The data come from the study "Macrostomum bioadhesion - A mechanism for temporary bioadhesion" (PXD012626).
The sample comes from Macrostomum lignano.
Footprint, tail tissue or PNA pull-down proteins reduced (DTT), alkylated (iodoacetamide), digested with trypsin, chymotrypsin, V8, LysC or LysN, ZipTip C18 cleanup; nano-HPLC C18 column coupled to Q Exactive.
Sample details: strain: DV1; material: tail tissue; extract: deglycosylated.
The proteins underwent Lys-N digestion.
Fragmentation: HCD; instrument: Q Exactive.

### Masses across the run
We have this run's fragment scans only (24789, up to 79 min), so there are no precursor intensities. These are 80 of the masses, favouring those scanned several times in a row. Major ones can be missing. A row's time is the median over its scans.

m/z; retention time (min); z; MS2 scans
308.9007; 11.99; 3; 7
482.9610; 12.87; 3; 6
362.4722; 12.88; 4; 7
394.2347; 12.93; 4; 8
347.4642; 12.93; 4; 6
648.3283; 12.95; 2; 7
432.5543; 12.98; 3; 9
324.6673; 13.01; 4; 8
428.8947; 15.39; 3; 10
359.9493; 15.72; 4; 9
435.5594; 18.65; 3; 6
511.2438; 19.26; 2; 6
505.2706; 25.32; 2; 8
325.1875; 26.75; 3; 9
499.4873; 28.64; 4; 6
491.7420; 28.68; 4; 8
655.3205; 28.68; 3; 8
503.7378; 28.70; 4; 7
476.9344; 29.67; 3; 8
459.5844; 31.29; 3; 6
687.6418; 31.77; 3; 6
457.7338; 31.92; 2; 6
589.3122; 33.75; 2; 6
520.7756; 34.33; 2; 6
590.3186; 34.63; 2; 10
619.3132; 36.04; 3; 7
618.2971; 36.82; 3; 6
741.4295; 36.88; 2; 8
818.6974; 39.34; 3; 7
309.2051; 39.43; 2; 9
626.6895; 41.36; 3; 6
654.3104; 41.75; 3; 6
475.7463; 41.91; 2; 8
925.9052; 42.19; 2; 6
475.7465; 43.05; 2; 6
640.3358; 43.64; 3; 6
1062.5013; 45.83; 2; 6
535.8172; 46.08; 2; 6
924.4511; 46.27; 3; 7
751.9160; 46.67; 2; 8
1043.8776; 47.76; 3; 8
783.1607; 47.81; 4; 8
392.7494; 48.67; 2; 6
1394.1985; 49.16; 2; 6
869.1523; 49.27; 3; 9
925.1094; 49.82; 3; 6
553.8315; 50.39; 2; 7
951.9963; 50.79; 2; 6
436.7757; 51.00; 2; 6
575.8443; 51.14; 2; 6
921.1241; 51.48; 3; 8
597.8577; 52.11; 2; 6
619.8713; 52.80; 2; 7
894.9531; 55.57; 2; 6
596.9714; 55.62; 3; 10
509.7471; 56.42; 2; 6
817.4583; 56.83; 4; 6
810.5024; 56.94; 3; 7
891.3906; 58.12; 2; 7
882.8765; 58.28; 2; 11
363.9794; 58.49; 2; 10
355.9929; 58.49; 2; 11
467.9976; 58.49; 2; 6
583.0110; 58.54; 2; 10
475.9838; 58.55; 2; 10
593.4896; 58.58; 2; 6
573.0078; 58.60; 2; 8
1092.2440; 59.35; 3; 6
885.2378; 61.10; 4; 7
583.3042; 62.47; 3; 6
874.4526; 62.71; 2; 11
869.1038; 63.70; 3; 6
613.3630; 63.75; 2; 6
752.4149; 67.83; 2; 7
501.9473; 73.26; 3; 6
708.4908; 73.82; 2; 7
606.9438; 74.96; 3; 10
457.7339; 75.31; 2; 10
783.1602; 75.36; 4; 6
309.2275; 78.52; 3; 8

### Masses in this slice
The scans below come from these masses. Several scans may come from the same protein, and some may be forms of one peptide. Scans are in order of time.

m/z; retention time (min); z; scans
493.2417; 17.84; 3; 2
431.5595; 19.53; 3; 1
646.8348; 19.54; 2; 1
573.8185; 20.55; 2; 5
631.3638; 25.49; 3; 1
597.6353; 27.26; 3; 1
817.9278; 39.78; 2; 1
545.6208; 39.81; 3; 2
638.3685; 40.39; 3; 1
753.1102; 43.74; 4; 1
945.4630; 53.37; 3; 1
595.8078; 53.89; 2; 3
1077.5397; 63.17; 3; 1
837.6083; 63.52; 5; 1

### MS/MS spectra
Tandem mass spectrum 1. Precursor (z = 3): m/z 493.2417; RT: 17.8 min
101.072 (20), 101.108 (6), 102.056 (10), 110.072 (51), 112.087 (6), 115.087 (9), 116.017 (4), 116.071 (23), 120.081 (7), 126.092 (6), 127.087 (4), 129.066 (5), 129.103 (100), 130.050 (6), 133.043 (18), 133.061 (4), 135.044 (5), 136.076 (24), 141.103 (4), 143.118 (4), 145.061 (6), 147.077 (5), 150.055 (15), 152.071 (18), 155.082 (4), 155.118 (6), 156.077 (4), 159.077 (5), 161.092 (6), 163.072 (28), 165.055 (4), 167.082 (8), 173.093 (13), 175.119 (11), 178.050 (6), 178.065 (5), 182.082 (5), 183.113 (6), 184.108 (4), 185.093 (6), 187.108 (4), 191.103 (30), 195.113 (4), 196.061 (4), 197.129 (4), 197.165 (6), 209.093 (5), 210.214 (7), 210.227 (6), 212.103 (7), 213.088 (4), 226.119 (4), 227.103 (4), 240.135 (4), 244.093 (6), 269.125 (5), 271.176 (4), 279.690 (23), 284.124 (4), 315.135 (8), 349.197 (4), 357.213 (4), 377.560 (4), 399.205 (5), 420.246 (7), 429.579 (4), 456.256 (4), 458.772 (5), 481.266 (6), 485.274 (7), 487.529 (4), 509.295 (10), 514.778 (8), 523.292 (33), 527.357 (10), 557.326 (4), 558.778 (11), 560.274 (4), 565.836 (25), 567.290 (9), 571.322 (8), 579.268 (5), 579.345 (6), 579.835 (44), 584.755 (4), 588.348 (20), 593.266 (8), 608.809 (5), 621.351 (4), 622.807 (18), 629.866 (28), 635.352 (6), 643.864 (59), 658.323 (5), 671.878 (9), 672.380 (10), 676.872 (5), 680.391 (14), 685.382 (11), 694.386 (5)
Best match: KLDQVTC[+57.0215]RDQASG
How sure: 90%
Source protein: Cell division cycle protein 123 homolog (A0A1I8HC33)
Assignments:
163.072 y2
357.213 b3
485.274 b4
685.382 b6
558.778 b9++
622.807 b10++
658.323 b11++
145.061 y2-H2O
101.108 a1
101.072 immonium Q
112.087 immonium R-NH3
133.043 immonium C(cam)

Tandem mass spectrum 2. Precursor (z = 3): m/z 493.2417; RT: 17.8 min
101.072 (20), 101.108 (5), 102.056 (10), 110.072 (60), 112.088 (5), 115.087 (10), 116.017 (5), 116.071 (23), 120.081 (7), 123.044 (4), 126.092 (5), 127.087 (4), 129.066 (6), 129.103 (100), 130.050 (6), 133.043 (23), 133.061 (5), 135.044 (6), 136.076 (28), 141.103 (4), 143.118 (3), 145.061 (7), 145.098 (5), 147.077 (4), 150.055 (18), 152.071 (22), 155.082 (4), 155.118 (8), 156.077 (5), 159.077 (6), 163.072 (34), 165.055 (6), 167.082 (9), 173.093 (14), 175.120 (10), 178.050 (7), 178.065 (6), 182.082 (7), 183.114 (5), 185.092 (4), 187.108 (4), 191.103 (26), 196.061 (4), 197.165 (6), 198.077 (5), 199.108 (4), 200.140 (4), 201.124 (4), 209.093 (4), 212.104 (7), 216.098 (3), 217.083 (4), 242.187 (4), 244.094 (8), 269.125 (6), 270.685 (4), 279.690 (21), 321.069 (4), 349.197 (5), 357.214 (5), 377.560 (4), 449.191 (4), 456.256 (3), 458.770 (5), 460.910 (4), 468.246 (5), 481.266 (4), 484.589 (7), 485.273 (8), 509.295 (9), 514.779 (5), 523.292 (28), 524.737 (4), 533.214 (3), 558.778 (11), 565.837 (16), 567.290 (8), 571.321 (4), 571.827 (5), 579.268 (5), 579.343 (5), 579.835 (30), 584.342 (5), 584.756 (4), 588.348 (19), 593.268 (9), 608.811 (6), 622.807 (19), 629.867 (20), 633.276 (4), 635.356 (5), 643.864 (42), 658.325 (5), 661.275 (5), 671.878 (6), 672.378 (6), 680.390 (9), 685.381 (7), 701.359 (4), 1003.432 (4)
The same precursor as scan 1 and at about the same time. Recurring here: that scan's b3, b4, b9++, b10++, b11++ and y2.
Best match: KLDQVTC[+57.0215]RDQASG
How sure: 90%
Source protein: Cell division cycle protein 123 homolog (A0A1I8HC33)
Assignments:
163.072 y2
242.187 b2
357.214 b3
485.273 b4
584.342 b5
558.778 b9++
622.807 b10++
658.325 b11++
145.061 y2-H2O
216.098 y3-H2O
468.246 b4-NH3
101.108 a1
101.072 immonium Q
112.088 immonium R-NH3
133.043 immonium C(cam)

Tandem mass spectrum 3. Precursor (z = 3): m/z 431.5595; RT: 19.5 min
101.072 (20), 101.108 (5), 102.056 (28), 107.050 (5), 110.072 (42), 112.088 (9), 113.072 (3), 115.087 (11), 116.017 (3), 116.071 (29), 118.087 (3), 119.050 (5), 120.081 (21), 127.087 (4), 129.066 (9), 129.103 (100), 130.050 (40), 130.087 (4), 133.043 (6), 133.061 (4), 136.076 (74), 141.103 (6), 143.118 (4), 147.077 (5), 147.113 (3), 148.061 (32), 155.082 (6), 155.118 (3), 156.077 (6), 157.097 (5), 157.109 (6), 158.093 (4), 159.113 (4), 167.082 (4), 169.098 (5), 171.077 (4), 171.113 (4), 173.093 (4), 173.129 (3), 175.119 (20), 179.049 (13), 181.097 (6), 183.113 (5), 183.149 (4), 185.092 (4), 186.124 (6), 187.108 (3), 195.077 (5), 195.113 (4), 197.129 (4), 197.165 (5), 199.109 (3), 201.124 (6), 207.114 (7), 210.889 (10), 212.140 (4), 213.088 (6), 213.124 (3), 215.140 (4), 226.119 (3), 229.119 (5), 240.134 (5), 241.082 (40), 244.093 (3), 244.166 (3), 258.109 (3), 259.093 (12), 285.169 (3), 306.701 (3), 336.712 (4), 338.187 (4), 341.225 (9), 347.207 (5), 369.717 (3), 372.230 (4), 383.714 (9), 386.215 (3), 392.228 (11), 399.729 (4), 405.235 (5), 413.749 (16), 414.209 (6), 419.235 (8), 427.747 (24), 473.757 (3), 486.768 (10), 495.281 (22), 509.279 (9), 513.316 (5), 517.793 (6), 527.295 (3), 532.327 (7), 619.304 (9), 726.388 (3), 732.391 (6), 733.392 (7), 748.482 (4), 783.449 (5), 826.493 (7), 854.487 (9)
Best match: KQERLQAYQE
How sure: 90%
Source protein: Translation elongation factor EF1B beta/delta subunit guanine nucleotide exchange domain-containing protein (BOX15_Mlig005313g2, A0A267GLP4)
Assignments:
148.061 y1
783.449 b6
392.228 b6++
854.487 b7
427.747 b7++
509.279 b8++
130.050 y1-H2O
258.109 y2-H2O
259.093 y2-NH3
240.134 b2-NH3
185.092 b3-NH3++
383.714 b6-NH3++
419.235 b7-NH3++
101.108 a1
826.493 a7
414.209 internal QER
527.295 internal QERL
101.072 immonium Q
102.056 immonium E
112.088 immonium R-NH3
136.076 immonium Y

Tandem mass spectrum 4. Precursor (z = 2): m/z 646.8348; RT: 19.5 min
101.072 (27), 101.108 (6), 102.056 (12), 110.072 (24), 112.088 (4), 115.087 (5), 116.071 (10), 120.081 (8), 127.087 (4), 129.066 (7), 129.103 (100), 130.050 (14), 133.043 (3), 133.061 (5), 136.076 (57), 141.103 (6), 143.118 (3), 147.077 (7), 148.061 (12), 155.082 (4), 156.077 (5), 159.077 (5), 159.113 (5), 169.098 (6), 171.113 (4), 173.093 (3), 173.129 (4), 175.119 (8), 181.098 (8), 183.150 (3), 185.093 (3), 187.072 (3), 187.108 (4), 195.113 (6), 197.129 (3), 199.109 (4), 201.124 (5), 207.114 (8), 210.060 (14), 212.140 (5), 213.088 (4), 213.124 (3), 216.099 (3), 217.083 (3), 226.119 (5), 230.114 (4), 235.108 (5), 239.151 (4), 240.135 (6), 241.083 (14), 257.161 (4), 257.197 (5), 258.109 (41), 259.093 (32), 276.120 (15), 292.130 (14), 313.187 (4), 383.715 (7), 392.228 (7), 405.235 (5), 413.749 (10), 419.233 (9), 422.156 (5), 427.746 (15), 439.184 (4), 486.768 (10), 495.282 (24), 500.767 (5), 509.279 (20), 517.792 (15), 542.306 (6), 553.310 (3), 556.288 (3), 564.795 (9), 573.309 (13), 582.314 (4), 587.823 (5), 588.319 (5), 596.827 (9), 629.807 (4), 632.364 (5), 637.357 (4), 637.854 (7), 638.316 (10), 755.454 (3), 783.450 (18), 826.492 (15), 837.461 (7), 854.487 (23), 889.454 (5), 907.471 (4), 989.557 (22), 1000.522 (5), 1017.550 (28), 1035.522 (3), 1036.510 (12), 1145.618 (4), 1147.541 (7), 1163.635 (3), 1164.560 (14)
Same neutral mass as scan 3, at another charge and at about the same time. The peaks in common include scan 3's b6, b6++, b7, b7++, b8++ and y1.
Best match: KQERLQAYQE
How sure: 99%
Source protein: Translation elongation factor EF1B beta/delta subunit guanine nucleotide exchange domain-containing protein (BOX15_Mlig005313g2, A0A267GLP4)
Assignments:
148.061 y1
276.120 y2
439.184 y3
907.471 y7
1036.510 y8
1164.560 y9
257.161 b2
542.306 b4
783.450 b6
392.228 b6++
854.487 b7
427.746 b7++
1017.550 b8
509.279 b8++
1145.618 b9
573.309 b9++
130.050 y1-H2O
258.109 y2-H2O
259.093 y2-NH3
422.156 y3-NH3
889.454 y7-H2O
1147.541 y9-NH3
239.151 b2-H2O
240.135 b2-NH3
383.715 b6-NH3++
837.461 b7-NH3
419.233 b7-NH3++
1000.522 b8-NH3
500.767 b8-NH3++
564.795 b9-NH3++
101.108 a1
755.454 a6
826.492 a7
989.557 a8
638.316 prec-NH3++
207.114 internal AY-CO
235.108 internal AY
292.130 internal YQ
313.187 internal LQA
101.072 immonium Q
102.056 immonium E
112.088 immonium R-NH3
136.076 immonium Y

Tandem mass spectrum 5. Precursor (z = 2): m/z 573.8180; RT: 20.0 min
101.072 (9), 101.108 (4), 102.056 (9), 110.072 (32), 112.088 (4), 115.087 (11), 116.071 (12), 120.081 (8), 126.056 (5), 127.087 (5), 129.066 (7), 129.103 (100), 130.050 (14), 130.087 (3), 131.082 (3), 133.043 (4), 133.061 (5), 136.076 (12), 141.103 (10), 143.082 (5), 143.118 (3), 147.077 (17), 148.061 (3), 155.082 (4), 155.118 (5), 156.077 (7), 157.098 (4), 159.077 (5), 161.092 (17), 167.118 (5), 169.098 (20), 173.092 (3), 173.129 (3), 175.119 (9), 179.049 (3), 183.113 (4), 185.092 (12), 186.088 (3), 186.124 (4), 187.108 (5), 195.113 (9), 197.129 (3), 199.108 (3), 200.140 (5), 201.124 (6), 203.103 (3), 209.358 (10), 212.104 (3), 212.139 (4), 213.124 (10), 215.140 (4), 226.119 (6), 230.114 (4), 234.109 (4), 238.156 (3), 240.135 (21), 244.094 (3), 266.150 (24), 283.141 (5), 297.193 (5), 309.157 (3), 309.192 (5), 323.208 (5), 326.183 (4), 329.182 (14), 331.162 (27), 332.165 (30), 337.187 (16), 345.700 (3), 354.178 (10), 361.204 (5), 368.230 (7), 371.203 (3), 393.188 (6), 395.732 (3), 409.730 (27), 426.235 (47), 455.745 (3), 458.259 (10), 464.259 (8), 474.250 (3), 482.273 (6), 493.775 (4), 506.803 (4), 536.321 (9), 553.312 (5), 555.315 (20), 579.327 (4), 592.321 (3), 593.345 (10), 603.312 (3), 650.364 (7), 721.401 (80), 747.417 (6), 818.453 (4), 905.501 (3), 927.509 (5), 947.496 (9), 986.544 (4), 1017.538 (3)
Best match: AGGPAKPAAPPAAA
How sure: 99%
Source protein: Translation elongation factor EF1B beta/delta subunit guanine nucleotide exchange domain-containing protein (BOX15_Mlig005313g2, A0A267GLP4)
Assignments:
161.092 y2
329.182 y4
426.235 y5
129.066 b2
186.088 b3
283.141 b4
354.178 b5
482.273 b6
579.327 b7
650.364 b8
721.401 b9
361.204 b9++
818.453 b10
409.730 b10++
458.259 b11++
986.544 b12
493.775 b12++
143.082 y2-H2O
464.259 b6-H2O
101.072 a2
326.183 a5
212.104 internal GGP
226.119 internal GPA
240.135 internal PAA
266.150 internal APP
297.193 internal PAK
337.187 internal PAAP
368.230 internal AKPA
536.321 internal PAKPAA
101.108 immonium K

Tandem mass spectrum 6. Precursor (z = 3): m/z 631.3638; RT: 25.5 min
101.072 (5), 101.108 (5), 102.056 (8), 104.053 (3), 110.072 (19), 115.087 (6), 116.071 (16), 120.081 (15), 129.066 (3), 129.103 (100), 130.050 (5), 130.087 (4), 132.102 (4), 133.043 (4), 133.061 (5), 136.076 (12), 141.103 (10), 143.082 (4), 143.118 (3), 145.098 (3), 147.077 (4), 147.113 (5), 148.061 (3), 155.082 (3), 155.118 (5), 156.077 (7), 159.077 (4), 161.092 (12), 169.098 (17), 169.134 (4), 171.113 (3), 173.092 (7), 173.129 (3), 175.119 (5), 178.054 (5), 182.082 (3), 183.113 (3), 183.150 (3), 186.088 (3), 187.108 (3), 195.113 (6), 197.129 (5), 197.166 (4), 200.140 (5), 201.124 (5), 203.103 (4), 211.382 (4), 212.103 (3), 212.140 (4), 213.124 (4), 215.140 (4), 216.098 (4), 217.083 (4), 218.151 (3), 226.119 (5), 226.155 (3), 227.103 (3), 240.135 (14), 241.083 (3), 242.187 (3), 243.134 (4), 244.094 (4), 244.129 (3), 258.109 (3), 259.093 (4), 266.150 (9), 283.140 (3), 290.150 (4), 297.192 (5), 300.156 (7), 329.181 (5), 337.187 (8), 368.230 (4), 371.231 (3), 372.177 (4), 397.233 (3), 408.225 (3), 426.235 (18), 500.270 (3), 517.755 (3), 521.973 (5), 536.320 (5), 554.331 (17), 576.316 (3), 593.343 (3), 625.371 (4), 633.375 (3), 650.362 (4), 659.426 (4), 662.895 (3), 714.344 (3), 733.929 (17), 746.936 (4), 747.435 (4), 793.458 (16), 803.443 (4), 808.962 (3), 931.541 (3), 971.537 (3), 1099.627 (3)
Compared with scan 5, this peptide measures about 745.45 Da heavier. Shared peaks include that scan's y2, y4 and y5. Moved by the same mass, divided by the ion's charge: that scan's b3 to 931.541 (b10 here), b5 to 1099.627 (b12 here), b9++ to 733.929 (b16++ here).
Best match: KKFAALSAGGPAKPAAPPAAA
How sure: 70%
Close rivals: KFAALSAGGPAKPAAPPAAAK [20%]
Source protein: Translation elongation factor EF1B beta/delta subunit guanine nucleotide exchange domain-containing protein (BOX15_Mlig005313g2, A0A267GLP4), if the peptide is right
Assignments (best match):
161.092 y2
329.181 y4
426.235 y5
793.458 y9
397.233 y9++
129.103 b2++
659.426 b6
931.541 b10
1099.627 b12
662.895 b14++
733.929 b16++
143.082 y2-H2O
101.108 a1
186.088 internal AGG
212.103 internal GGP
216.098 internal SAG
226.119 internal GPA
240.135 internal PAA
266.150 internal APP
283.140 internal AGGP
290.150 internal FAA
297.192 internal PAK
337.187 internal PAAP
368.230 internal AKPA
536.320 internal PAKPAA
120.081 immonium F

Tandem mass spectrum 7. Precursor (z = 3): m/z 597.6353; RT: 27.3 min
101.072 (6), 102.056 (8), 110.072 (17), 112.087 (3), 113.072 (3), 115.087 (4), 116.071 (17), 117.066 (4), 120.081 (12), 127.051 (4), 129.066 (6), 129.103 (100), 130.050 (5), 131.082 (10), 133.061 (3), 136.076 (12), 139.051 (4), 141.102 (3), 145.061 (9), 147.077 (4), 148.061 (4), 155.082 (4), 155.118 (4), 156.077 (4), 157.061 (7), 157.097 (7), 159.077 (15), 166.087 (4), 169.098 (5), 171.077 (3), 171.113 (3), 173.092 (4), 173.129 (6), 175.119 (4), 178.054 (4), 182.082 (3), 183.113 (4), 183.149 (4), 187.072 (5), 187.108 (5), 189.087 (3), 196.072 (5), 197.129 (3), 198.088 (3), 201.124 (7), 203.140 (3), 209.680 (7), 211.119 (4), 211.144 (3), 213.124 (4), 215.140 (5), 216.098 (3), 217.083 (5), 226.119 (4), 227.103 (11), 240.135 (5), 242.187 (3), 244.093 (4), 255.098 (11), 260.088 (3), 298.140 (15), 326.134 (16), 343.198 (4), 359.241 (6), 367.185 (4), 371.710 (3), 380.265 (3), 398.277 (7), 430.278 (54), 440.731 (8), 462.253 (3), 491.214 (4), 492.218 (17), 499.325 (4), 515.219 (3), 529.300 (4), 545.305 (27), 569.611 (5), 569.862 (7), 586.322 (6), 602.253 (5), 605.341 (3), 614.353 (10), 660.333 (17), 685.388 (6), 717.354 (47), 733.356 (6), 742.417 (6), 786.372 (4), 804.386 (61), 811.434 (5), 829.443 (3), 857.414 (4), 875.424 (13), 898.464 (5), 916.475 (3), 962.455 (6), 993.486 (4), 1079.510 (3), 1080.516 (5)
Best match: GVKLTDAGSSASGDDARIA
How sure: 99%
Source protein: Translation elongation factor EF1B beta/delta subunit guanine nucleotide exchange domain-containing protein (BOX15_Mlig005313g2, A0A267GLP4)
Assignments:
203.140 y2
359.241 y3
430.278 y4
545.305 y5
660.333 y6
717.354 y7
804.386 y8
875.424 y9
962.455 y10
157.097 b2
398.277 b4
499.325 b5
614.353 b6
685.388 b7
343.198 b7++
742.417 b8
371.710 b8++
829.443 b9
916.475 b10
786.372 y8-H2O
857.414 y9-H2O
380.265 b4-H2O
811.434 b9-H2O
898.464 b10-H2O
129.103 a2
101.072 internal AG-CO
117.066 internal GS-CO
127.051 internal GS-H2O
129.066 internal AG
131.082 internal SA-CO
145.061 internal GS
159.077 internal SA
187.072 internal DA
189.087 internal TD-CO
197.129 internal LT-H2O
198.088 internal AGS-H2O
215.140 internal LT
216.098 internal AGS
217.083 internal TD
242.187 internal KL
244.093 internal DAG
260.088 internal SGD
112.087 immonium R-NH3

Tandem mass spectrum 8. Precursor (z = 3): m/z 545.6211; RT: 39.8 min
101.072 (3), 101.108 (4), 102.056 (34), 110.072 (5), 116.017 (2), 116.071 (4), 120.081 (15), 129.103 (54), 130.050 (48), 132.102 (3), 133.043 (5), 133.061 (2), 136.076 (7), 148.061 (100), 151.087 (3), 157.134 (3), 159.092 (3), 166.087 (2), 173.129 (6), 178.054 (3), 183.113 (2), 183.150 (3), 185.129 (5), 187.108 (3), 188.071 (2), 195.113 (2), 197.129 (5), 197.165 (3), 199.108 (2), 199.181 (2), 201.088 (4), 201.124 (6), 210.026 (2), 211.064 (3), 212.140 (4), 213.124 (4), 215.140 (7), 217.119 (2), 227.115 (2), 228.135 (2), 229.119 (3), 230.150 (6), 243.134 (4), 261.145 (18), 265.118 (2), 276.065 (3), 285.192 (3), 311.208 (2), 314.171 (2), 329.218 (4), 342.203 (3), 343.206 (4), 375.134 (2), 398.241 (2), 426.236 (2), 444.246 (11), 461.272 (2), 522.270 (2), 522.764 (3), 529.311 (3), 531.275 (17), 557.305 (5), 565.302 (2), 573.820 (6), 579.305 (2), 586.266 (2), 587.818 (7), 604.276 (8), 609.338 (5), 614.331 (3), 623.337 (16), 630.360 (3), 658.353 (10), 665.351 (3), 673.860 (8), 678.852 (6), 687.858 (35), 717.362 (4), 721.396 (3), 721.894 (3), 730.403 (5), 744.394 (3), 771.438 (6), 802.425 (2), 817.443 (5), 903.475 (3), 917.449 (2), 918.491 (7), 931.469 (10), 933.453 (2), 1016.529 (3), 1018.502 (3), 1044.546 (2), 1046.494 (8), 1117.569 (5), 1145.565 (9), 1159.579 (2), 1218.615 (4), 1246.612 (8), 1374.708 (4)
Best match: KTVDC[+57.0215]LTSRIAELE
How sure: 99%
Source protein: Translation elongation factor EF1B beta/delta subunit guanine nucleotide exchange domain-containing protein (BOX15_Mlig005313g2, A0A267GLP4)
Assignments:
148.061 y1
261.145 y2
730.403 y6
817.443 y7
918.491 y8
230.150 b2
329.218 b3
444.246 b4
604.276 b5
717.362 b6
531.275 b9++
587.818 b10++
623.337 b11++
1374.708 b12
687.858 b12++
744.394 b13++
130.050 y1-H2O
243.134 y2-H2O
212.140 b2-H2O
213.124 b2-NH3
311.208 b3-H2O
426.236 b4-H2O
586.266 b5-H2O
522.270 b9-H2O++
522.764 b9-NH3++
579.305 b10-NH3++
614.331 b11-H2O++
678.852 b12-H2O++
101.108 a1
157.134 internal IA-CO
173.129 internal TV-CO
183.113 internal TV-H2O
185.129 internal IA
197.129 internal LT-H2O
201.088 internal AE
201.124 internal TV
215.140 internal LT
276.065 internal DC[+57.0215]
314.171 internal IAE
375.134 internal VDC[+57.0215]
102.056 immonium E
133.043 immonium C(cam)

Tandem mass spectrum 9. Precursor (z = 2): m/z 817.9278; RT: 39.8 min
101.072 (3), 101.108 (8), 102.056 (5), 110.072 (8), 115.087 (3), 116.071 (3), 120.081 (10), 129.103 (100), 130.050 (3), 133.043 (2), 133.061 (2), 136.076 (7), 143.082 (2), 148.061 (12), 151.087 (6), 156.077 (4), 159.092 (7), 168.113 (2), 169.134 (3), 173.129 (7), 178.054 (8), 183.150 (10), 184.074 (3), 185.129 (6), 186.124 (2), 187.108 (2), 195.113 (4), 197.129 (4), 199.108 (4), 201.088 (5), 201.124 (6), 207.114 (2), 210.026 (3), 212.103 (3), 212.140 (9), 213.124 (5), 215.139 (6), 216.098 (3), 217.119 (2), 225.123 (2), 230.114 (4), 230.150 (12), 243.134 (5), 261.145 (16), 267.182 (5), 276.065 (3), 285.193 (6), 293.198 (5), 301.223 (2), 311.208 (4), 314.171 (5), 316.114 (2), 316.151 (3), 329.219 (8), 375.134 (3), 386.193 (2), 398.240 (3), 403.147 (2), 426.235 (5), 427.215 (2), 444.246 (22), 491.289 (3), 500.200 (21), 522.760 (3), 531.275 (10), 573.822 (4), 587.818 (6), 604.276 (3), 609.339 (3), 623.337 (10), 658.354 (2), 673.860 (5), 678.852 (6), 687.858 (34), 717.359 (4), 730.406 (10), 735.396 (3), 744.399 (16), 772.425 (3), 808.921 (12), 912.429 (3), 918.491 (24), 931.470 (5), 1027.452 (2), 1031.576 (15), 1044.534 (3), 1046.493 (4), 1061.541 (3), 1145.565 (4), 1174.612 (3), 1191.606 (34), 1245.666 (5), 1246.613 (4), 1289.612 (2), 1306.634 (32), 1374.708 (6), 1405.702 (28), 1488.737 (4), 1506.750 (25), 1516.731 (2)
Same neutral mass as scan 8, in a different charge state and at about the same time. The peaks in common include scan 8's b11++, b12, b12++, b13++, y1, y2, y6 and y8.
Best match: KTVDC[+57.0215]LTSRIAELE
How sure: 99%
Source protein: Translation elongation factor EF1B beta/delta subunit guanine nucleotide exchange domain-containing protein (BOX15_Mlig005313g2, A0A267GLP4)
Assignments:
148.061 y1
261.145 y2
730.406 y6
918.491 y8
1031.576 y9
1191.606 y10
1306.634 y11
1405.702 y12
1506.750 y13
230.150 b2
329.219 b3
444.246 b4
604.276 b5
717.359 b6
1061.541 b9
531.275 b9++
587.818 b10++
1245.666 b11
623.337 b11++
1374.708 b12
687.858 b12++
744.399 b13++
130.050 y1-H2O
243.134 y2-H2O
1289.612 y11-NH3
1488.737 y13-H2O
212.140 b2-H2O
213.124 b2-NH3
311.208 b3-H2O
426.235 b4-H2O
427.215 b4-NH3
522.760 b9-NH3++
678.852 b12-H2O++
735.396 b13-H2O++
101.108 a1
301.223 a3
808.921 prec-H2O++
173.129 internal TV-CO
185.129 internal IA
197.129 internal LT-H2O
201.088 internal AE
201.124 internal TV
215.139 internal LT
276.065 internal DC[+57.0215]
314.171 internal IAE
316.151 internal TVD
375.134 internal VDC[+57.0215]
102.056 immonium E
133.043 immonium C(cam)

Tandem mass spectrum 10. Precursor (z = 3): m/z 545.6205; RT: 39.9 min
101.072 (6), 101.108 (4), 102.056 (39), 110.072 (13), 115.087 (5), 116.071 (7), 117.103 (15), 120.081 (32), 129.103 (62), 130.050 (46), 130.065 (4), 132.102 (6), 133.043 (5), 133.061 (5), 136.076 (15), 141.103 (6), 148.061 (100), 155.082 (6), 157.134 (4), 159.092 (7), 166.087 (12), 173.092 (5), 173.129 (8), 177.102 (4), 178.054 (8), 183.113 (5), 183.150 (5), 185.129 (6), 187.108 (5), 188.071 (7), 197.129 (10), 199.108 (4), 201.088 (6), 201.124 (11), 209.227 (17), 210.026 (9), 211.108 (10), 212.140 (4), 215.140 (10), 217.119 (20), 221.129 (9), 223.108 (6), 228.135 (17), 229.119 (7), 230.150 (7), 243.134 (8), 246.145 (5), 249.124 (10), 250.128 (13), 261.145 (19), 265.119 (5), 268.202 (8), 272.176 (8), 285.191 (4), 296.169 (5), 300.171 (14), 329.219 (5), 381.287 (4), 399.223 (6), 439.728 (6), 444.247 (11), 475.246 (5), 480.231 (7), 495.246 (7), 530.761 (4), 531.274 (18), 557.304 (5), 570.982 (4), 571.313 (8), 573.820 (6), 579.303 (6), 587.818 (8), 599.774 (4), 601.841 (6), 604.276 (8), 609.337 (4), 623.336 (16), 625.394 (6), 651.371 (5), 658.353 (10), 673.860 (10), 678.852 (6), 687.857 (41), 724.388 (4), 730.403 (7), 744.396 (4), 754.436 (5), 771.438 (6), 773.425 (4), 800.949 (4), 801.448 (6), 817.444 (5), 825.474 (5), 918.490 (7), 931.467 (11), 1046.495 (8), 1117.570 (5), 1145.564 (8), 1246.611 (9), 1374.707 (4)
Same neutral mass as scan 9, at another charge and at about the same time. Shared peaks include scan 9's b10++, b11++, b12, b12++, b13++, y1, y2 and y8.
Best match: KTVDC[+57.0215]LTSRIAELE
How sure: 99%
Source protein: Translation elongation factor EF1B beta/delta subunit guanine nucleotide exchange domain-containing protein (BOX15_Mlig005313g2, A0A267GLP4)
Assignments:
148.061 y1
261.145 y2
817.444 y7
918.490 y8
230.150 b2
329.219 b3
444.247 b4
604.276 b5
531.274 b9++
587.818 b10++
623.336 b11++
1374.707 b12
687.857 b12++
744.396 b13++
130.050 y1-H2O
243.134 y2-H2O
212.140 b2-H2O
579.303 b10-NH3++
678.852 b12-H2O++
101.108 a1
102.056 immonium E
133.043 immonium C(cam)

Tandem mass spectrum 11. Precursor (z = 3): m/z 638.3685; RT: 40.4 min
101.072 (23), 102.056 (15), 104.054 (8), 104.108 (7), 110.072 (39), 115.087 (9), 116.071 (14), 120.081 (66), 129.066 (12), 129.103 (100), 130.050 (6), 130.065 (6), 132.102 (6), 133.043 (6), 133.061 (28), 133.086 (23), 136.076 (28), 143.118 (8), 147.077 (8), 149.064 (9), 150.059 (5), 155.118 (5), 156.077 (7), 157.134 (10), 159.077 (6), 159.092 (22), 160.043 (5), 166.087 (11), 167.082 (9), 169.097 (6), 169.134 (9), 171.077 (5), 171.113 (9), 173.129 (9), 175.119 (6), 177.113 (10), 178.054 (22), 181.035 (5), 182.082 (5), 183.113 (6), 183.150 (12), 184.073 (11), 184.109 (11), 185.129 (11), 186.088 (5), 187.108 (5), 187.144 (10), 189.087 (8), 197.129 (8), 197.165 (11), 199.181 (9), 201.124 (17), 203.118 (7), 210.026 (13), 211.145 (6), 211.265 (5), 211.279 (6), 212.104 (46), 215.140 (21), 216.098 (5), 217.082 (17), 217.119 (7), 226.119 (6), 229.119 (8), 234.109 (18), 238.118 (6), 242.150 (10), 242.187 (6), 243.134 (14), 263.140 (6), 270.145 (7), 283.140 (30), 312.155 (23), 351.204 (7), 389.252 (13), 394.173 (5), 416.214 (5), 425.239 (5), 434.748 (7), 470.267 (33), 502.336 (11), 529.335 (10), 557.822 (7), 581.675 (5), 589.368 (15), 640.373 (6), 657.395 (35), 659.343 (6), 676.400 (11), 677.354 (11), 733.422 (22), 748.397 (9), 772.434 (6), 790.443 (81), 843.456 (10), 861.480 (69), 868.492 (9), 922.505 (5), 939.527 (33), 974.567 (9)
Best match: KLSSIQPNALAGGSSLTRL
How sure: 99%
Source protein: Cell division cycle protein 123 homolog (A0A1I8HC33)
Assignments:
132.102 y1
389.252 y3
502.336 y4
589.368 y5
676.400 y6
733.422 y7
790.443 y8
861.480 y9
974.567 y10
242.187 b2
529.335 b5
657.395 b6
868.492 b8
434.748 b8++
939.527 b9
470.267 b9++
772.434 y8-H2O
640.373 b6-NH3
922.505 b9-NH3
186.088 internal AGG
242.150 internal LAG
283.140 internal PNA
416.214 internal SSIQ
101.072 immonium Q

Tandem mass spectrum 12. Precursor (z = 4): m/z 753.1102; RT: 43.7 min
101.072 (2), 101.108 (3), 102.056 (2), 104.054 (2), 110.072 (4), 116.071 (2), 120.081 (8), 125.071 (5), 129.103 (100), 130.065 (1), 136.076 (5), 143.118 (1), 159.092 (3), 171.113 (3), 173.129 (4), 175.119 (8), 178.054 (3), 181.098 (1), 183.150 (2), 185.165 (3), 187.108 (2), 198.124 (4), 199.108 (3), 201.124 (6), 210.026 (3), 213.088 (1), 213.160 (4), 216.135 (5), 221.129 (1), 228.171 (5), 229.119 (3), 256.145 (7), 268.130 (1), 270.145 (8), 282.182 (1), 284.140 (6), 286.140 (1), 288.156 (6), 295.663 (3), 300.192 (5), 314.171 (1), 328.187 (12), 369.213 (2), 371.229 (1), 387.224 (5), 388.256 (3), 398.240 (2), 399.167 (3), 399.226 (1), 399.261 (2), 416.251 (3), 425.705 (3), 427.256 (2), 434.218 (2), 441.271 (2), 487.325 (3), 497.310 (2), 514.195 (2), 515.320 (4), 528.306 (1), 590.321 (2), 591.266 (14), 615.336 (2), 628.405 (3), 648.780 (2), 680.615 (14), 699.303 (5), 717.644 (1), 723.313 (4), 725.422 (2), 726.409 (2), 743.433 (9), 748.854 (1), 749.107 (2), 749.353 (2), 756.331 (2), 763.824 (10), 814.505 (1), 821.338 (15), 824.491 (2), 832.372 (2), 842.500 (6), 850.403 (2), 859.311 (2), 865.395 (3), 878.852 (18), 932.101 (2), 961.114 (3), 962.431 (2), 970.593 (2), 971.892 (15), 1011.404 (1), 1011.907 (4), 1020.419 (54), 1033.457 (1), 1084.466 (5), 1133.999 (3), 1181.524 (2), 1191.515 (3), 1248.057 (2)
Best match: KSSIVLDVKPWDDETDMAEMERC[+57.0215]VR
How sure: 99%
Source protein: Translation elongation factor EF1B beta/delta subunit guanine nucleotide exchange domain-containing protein (BOX15_Mlig005313g2, A0A267GLP4)
Assignments:
175.119 y1
434.218 y3
590.321 y4
295.663 y4++
850.403 y6
425.705 y6++
284.140 y6+++
1181.524 y9
591.266 y9++
648.780 y10++
699.303 y11++
763.824 y12++
821.338 y13++
878.852 y14++
971.892 y15++
1020.419 y16++
680.615 y16+++
1084.466 y17++
723.313 y17+++
1133.999 y18++
756.331 y18+++
1191.515 y19++
1248.057 y20++
832.372 y20+++
865.395 y21+++
932.101 y23+++
961.114 y24+++
216.135 b2
416.251 b4
515.320 b5
628.405 b6
743.433 b7
842.500 b8
970.593 b9
1033.457 y8-NH3
1011.404 y16-H2O++
1011.907 y16-NH3++
198.124 b2-H2O
199.108 b2-NH3
286.140 b3-NH3
398.240 b4-H2O
399.226 b4-NH3
497.310 b5-H2O
725.422 b7-H2O
726.409 b7-NH3
824.491 b8-H2O
101.108 a1
388.256 a4
487.325 a5
814.505 a8
748.854 prec-NH3++++
173.129 internal SI-CO
185.165 internal IV-CO
201.124 internal SI
213.160 internal IV
228.171 internal VK
229.119 internal LD
270.145 internal SSI-H2O
282.182 internal SIV-H2O
288.156 internal SSI
300.192 internal SIV
328.187 internal VLD
387.224 internal SSIV
399.167 internal PWD
427.256 internal VLDV
441.271 internal IVLD
514.195 internal PWDD
102.056 immonium E
104.054 immonium M
159.092 immonium W
749.107 prec-NH3++++ isotope
749.353 prec-NH3++++ 2nd isotope

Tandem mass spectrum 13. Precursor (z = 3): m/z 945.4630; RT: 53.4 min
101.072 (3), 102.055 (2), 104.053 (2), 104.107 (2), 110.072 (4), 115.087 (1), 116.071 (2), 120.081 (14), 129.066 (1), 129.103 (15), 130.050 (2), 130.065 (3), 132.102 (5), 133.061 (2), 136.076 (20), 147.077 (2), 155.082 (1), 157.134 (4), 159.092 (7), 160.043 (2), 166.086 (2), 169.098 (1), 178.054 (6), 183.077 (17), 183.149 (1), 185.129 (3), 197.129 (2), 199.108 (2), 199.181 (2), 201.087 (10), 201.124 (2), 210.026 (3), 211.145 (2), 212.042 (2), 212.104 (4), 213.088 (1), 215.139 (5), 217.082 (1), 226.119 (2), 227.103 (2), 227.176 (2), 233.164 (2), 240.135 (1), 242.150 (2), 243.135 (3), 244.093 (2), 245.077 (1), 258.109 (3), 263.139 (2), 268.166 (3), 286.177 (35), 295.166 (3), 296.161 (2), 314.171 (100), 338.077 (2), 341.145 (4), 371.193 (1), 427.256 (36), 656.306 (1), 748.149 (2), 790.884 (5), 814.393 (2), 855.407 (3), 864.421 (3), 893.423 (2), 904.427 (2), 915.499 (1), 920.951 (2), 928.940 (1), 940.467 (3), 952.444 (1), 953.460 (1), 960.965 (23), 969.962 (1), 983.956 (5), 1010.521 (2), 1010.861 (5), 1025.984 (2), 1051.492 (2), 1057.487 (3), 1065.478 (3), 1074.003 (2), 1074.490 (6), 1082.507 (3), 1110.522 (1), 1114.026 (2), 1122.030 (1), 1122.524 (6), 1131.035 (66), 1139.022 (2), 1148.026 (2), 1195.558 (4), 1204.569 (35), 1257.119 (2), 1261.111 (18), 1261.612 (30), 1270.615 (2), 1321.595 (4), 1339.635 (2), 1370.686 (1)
Best match: [+42.0106]-SAILFPNEPRAQFPNASRDEQEYI
How sure: 99%
Source protein: a variant or close relative of Translation elongation factor EF1B beta/delta subunit guanine nucleotide exchange domain-containing protein (BOX15_Mlig005313g2, A0A267GLP4)
Assignments:
132.102 y1
295.166 y2
952.444 y7
1321.595 y11
960.965 y16++
1082.507 y18++
1131.035 y19++
1204.569 y20++
1261.111 y21++
130.050 b1
201.087 b2
314.171 b3
427.256 b4
1270.615 b22++
1074.003 y18-NH3++
1122.030 y19-H2O++
1122.524 y19-NH3++
1195.558 y20-H2O++
183.077 b2-H2O
296.161 b3-H2O
1261.612 b22-H2O++
102.055 a1
286.177 a3
157.134 internal AI-CO
185.129 internal AI
199.108 internal EP-CO
199.181 internal IL-CO
212.104 internal PN
217.082 internal DE-CO
227.103 internal EP
227.176 internal IL
244.093 internal NE
245.077 internal DE
258.109 internal EQ
341.145 internal PNE
101.072 immonium Q
120.081 immonium F
136.076 immonium Y

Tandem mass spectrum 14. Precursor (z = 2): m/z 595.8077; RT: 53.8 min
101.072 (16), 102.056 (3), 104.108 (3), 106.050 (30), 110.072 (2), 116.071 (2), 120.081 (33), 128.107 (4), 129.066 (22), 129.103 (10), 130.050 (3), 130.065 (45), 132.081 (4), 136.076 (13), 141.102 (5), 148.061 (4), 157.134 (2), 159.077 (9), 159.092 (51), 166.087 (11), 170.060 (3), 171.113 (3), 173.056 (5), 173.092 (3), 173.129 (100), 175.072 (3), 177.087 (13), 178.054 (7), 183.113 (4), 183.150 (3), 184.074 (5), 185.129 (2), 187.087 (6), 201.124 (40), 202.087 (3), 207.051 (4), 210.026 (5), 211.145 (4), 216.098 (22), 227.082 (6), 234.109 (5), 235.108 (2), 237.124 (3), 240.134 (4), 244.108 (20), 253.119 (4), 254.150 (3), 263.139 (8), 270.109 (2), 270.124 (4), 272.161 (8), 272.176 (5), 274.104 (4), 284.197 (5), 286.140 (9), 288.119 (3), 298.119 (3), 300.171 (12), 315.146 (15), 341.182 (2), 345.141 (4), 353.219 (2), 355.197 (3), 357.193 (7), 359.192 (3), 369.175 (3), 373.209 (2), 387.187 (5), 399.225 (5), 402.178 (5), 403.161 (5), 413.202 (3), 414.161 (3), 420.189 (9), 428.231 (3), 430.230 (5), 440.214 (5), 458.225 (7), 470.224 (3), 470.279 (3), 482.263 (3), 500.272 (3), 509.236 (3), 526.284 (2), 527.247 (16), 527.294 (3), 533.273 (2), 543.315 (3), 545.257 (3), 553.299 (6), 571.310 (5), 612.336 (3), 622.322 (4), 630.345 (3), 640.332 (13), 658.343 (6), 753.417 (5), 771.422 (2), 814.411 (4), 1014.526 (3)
Best match: SIATDGLLWGAS
How sure: 99%
Source protein: Translation elongation factor EF1B beta/delta subunit guanine nucleotide exchange domain-containing protein (BOX15_Mlig005313g2, A0A267GLP4)
Assignments:
106.050 y1
177.087 y2
234.109 y3
420.189 y4
533.273 y5
201.124 b2
272.161 b3
373.209 b4
545.257 b6
658.343 b7
771.422 b8
1014.526 b10
159.077 y2-H2O
216.098 y3-H2O
402.178 y4-H2O
183.113 b2-H2O
254.150 b3-H2O
355.197 b4-H2O
470.224 b5-H2O
527.247 b6-H2O
640.332 b7-H2O
753.417 b8-H2O
173.129 a2
630.345 a7
101.072 internal GA-CO
129.066 internal GA
157.134 internal IA-CO
171.113 internal GL
173.056 internal DG
173.092 internal AT
185.129 internal IA
244.108 internal WG
270.109 internal ATD-H2O
272.176 internal LW-CO
274.104 internal TDG
284.197 internal GLL
286.140 internal DGL
288.119 internal ATD
300.171 internal LW
315.146 internal WGA
345.141 internal ATDG
357.193 internal LWG
387.187 internal TDGL
399.225 internal DGLL
428.231 internal LWGA
470.279 internal GLLW
159.092 immonium W

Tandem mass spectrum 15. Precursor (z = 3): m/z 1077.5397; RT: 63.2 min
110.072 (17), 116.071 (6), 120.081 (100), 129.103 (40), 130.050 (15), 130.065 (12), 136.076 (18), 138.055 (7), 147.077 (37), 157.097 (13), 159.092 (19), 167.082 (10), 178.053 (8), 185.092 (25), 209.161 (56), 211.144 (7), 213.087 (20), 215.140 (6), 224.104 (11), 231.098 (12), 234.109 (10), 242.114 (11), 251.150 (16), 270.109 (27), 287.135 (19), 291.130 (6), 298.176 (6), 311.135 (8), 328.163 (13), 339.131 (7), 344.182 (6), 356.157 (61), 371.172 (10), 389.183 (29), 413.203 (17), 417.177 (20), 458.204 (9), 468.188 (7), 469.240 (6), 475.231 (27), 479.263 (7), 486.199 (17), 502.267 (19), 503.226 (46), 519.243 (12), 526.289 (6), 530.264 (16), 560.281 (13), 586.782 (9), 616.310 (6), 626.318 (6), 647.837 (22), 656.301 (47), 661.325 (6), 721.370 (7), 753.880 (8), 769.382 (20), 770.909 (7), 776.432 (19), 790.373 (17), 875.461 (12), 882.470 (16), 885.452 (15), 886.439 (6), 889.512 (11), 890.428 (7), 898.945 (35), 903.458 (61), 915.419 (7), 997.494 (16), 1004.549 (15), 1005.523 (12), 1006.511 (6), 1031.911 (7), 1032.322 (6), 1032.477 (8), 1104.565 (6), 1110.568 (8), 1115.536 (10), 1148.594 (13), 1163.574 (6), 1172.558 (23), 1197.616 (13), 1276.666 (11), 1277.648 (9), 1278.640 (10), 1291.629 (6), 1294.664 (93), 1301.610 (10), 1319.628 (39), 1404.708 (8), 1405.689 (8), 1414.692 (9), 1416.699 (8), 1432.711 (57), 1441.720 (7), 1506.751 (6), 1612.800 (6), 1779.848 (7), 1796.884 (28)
Best match: KSTGWTELPDGFLPSGNFPSLDILHLDGSQ picked at isotope +2
How sure: 99%
Source protein: Cell division cycle protein 123 homolog (A0A1I8HC33)
Assignments:
147.077 y1
234.109 y2
291.130 y3
519.243 y5
656.301 y6
769.382 y7
882.470 y8
997.494 y9
1197.616 y11
1294.664 y12
647.837 y12++
1441.720 y13
721.370 y13++
1612.800 y15
1796.884 y17
898.945 y17++
1163.574 y22++
159.092 b3++
560.281 b5
661.325 b6
790.373 b7
903.458 b8
1115.536 b10
1172.558 b11
586.782 b11++
1319.628 b12
1432.711 b13
130.050 y1-NH3
1276.666 y12-H2O
1277.648 y12-NH3
1779.848 y17-NH3
890.428 y17-NH3++
885.452 b8-H2O
886.439 b8-NH3
1301.610 b12-H2O
1414.692 b13-H2O
1278.640 b24-NH3++
875.461 a8
1291.629 a12
1404.708 a13
157.097 internal PS-CO
167.082 internal PS-H2O
185.092 internal PS
211.144 internal LP
213.087 internal PD
224.104 internal PSG-H2O
231.098 internal TE
242.114 internal PSG
251.150 internal LH
270.109 internal PDG
298.176 internal LPS
344.182 internal TEL
356.157 internal PSGN
413.203 internal PSLD
417.177 internal WTE
479.263 internal DILH
503.226 internal PSGNF
526.289 internal PSLDI
530.264 internal WTEL
110.072 immonium H
120.081 immonium F

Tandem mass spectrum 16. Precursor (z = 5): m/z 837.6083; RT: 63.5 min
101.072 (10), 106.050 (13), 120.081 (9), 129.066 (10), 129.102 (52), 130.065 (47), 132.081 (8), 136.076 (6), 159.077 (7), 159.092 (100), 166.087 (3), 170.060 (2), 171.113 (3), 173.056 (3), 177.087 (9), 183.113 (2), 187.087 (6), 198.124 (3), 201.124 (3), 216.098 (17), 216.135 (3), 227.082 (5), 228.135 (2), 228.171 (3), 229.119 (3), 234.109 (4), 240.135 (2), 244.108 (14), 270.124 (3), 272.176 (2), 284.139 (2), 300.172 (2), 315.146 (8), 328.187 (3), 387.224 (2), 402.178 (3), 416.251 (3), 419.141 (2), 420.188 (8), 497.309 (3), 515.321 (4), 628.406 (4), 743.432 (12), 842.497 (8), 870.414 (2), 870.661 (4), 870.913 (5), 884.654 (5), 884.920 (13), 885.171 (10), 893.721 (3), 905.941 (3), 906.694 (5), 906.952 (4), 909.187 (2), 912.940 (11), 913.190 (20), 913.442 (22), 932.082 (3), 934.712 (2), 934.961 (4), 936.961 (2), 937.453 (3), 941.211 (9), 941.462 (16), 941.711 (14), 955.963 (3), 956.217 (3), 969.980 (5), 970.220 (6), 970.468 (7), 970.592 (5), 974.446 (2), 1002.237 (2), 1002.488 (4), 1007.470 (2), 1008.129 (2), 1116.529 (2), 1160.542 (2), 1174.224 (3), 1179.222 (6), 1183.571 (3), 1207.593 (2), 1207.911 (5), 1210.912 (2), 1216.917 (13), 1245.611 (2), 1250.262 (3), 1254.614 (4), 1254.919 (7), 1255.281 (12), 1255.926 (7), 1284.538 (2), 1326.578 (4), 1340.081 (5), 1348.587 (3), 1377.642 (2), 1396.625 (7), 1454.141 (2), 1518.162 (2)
Best match: KSSIVLDVKPWDDETDMAEMERC[+57.0215]VRSIATDGLLWGAS picked at isotope +3
How sure: 90%
Source protein: Translation elongation factor EF1B beta/delta subunit guanine nucleotide exchange domain-containing protein (BOX15_Mlig005313g2, A0A267GLP4)
Assignments:
106.050 y1
177.087 y2
234.109 y3
420.188 y4
1255.926 y33+++
216.135 b2
416.251 b4
515.321 b5
628.406 b6
743.432 b7
842.497 b8
970.592 b9
1179.222 b31+++
1216.917 b32+++
1254.614 b33+++
159.077 y2-H2O
216.098 y3-H2O
402.178 y4-H2O
1002.488 y18-H2O++
198.124 b2-H2O
497.309 b5-H2O
905.941 b16-H2O++
1007.470 b18-NH3++
315.146 internal WGA
328.187 internal VLD
387.224 internal SSIV
159.092 immonium W

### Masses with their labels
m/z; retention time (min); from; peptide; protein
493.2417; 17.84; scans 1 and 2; KLDQVTC[+57.0215]RDQASG; Cell division cycle protein 123 homolog (A0A1I8HC33)
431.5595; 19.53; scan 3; KQERLQAYQE; Translation elongation factor EF1B beta/delta subunit guanine nucleotide exchange domain-containing protein (A0A267GLP4)
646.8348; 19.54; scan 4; KQERLQAYQE; Translation elongation factor EF1B beta/delta subunit guanine nucleotide exchange domain-containing protein (A0A267GLP4)
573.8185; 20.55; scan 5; AGGPAKPAAPPAAA; Translation elongation factor EF1B beta/delta subunit guanine nucleotide exchange domain-containing protein (A0A267GLP4)
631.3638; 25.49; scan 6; KKFAALSAGGPAKPAAPPAAA (uncertain); Translation elongation factor EF1B beta/delta subunit guanine nucleotide exchange domain-containing protein (A0A267GLP4), if the peptide is right
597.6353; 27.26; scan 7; GVKLTDAGSSASGDDARIA; Translation elongation factor EF1B beta/delta subunit guanine nucleotide exchange domain-containing protein (A0A267GLP4)
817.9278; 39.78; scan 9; KTVDC[+57.0215]LTSRIAELE; Translation elongation factor EF1B beta/delta subunit guanine nucleotide exchange domain-containing protein (A0A267GLP4)
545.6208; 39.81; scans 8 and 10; KTVDC[+57.0215]LTSRIAELE; Translation elongation factor EF1B beta/delta subunit guanine nucleotide exchange domain-containing protein (A0A267GLP4)
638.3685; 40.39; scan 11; KLSSIQPNALAGGSSLTRL; Cell division cycle protein 123 homolog (A0A1I8HC33)
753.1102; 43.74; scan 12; KSSIVLDVKPWDDETDMAEMERC[+57.0215]VR; Translation elongation factor EF1B beta/delta subunit guanine nucleotide exchange domain-containing protein (A0A267GLP4)
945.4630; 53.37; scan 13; [+42.0106]-SAILFPNEPRAQFPNASRDEQEYI; a variant or close relative of Translation elongation factor EF1B beta/delta subunit guanine nucleotide exchange domain-containing protein (A0A267GLP4)
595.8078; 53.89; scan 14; SIATDGLLWGAS; Translation elongation factor EF1B beta/delta subunit guanine nucleotide exchange domain-containing protein (A0A267GLP4)
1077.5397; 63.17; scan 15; KSTGWTELPDGFLPSGNFPSLDILHLDGSQ picked at isotope +2; Cell division cycle protein 123 homolog (A0A1I8HC33)
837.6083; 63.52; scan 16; KSSIVLDVKPWDDETDMAEMERC[+57.0215]VRSIATDGLLWGAS picked at isotope +3; Translation elongation factor EF1B beta/delta subunit guanine nucleotide exchange domain-containing protein (A0A267GLP4)

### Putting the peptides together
- Scans 1, 2, 11 and 15: 3 peptides of Cell division cycle protein 123 homolog (A0A1I8HC33). These scans cover residues 379-427 and 536-548 of its 3339 residues.
- Scans 3, 4, 5, 7, 8, 9, 10, 12, 13, 14 and 16: 8 peptides of Translation elongation factor EF1B beta/delta subunit guanine nucleotide exchange domain-containing protein (BOX15_Mlig005313g2, A0A267GLP4) or of its close relatives. Scan 6 may belong here too.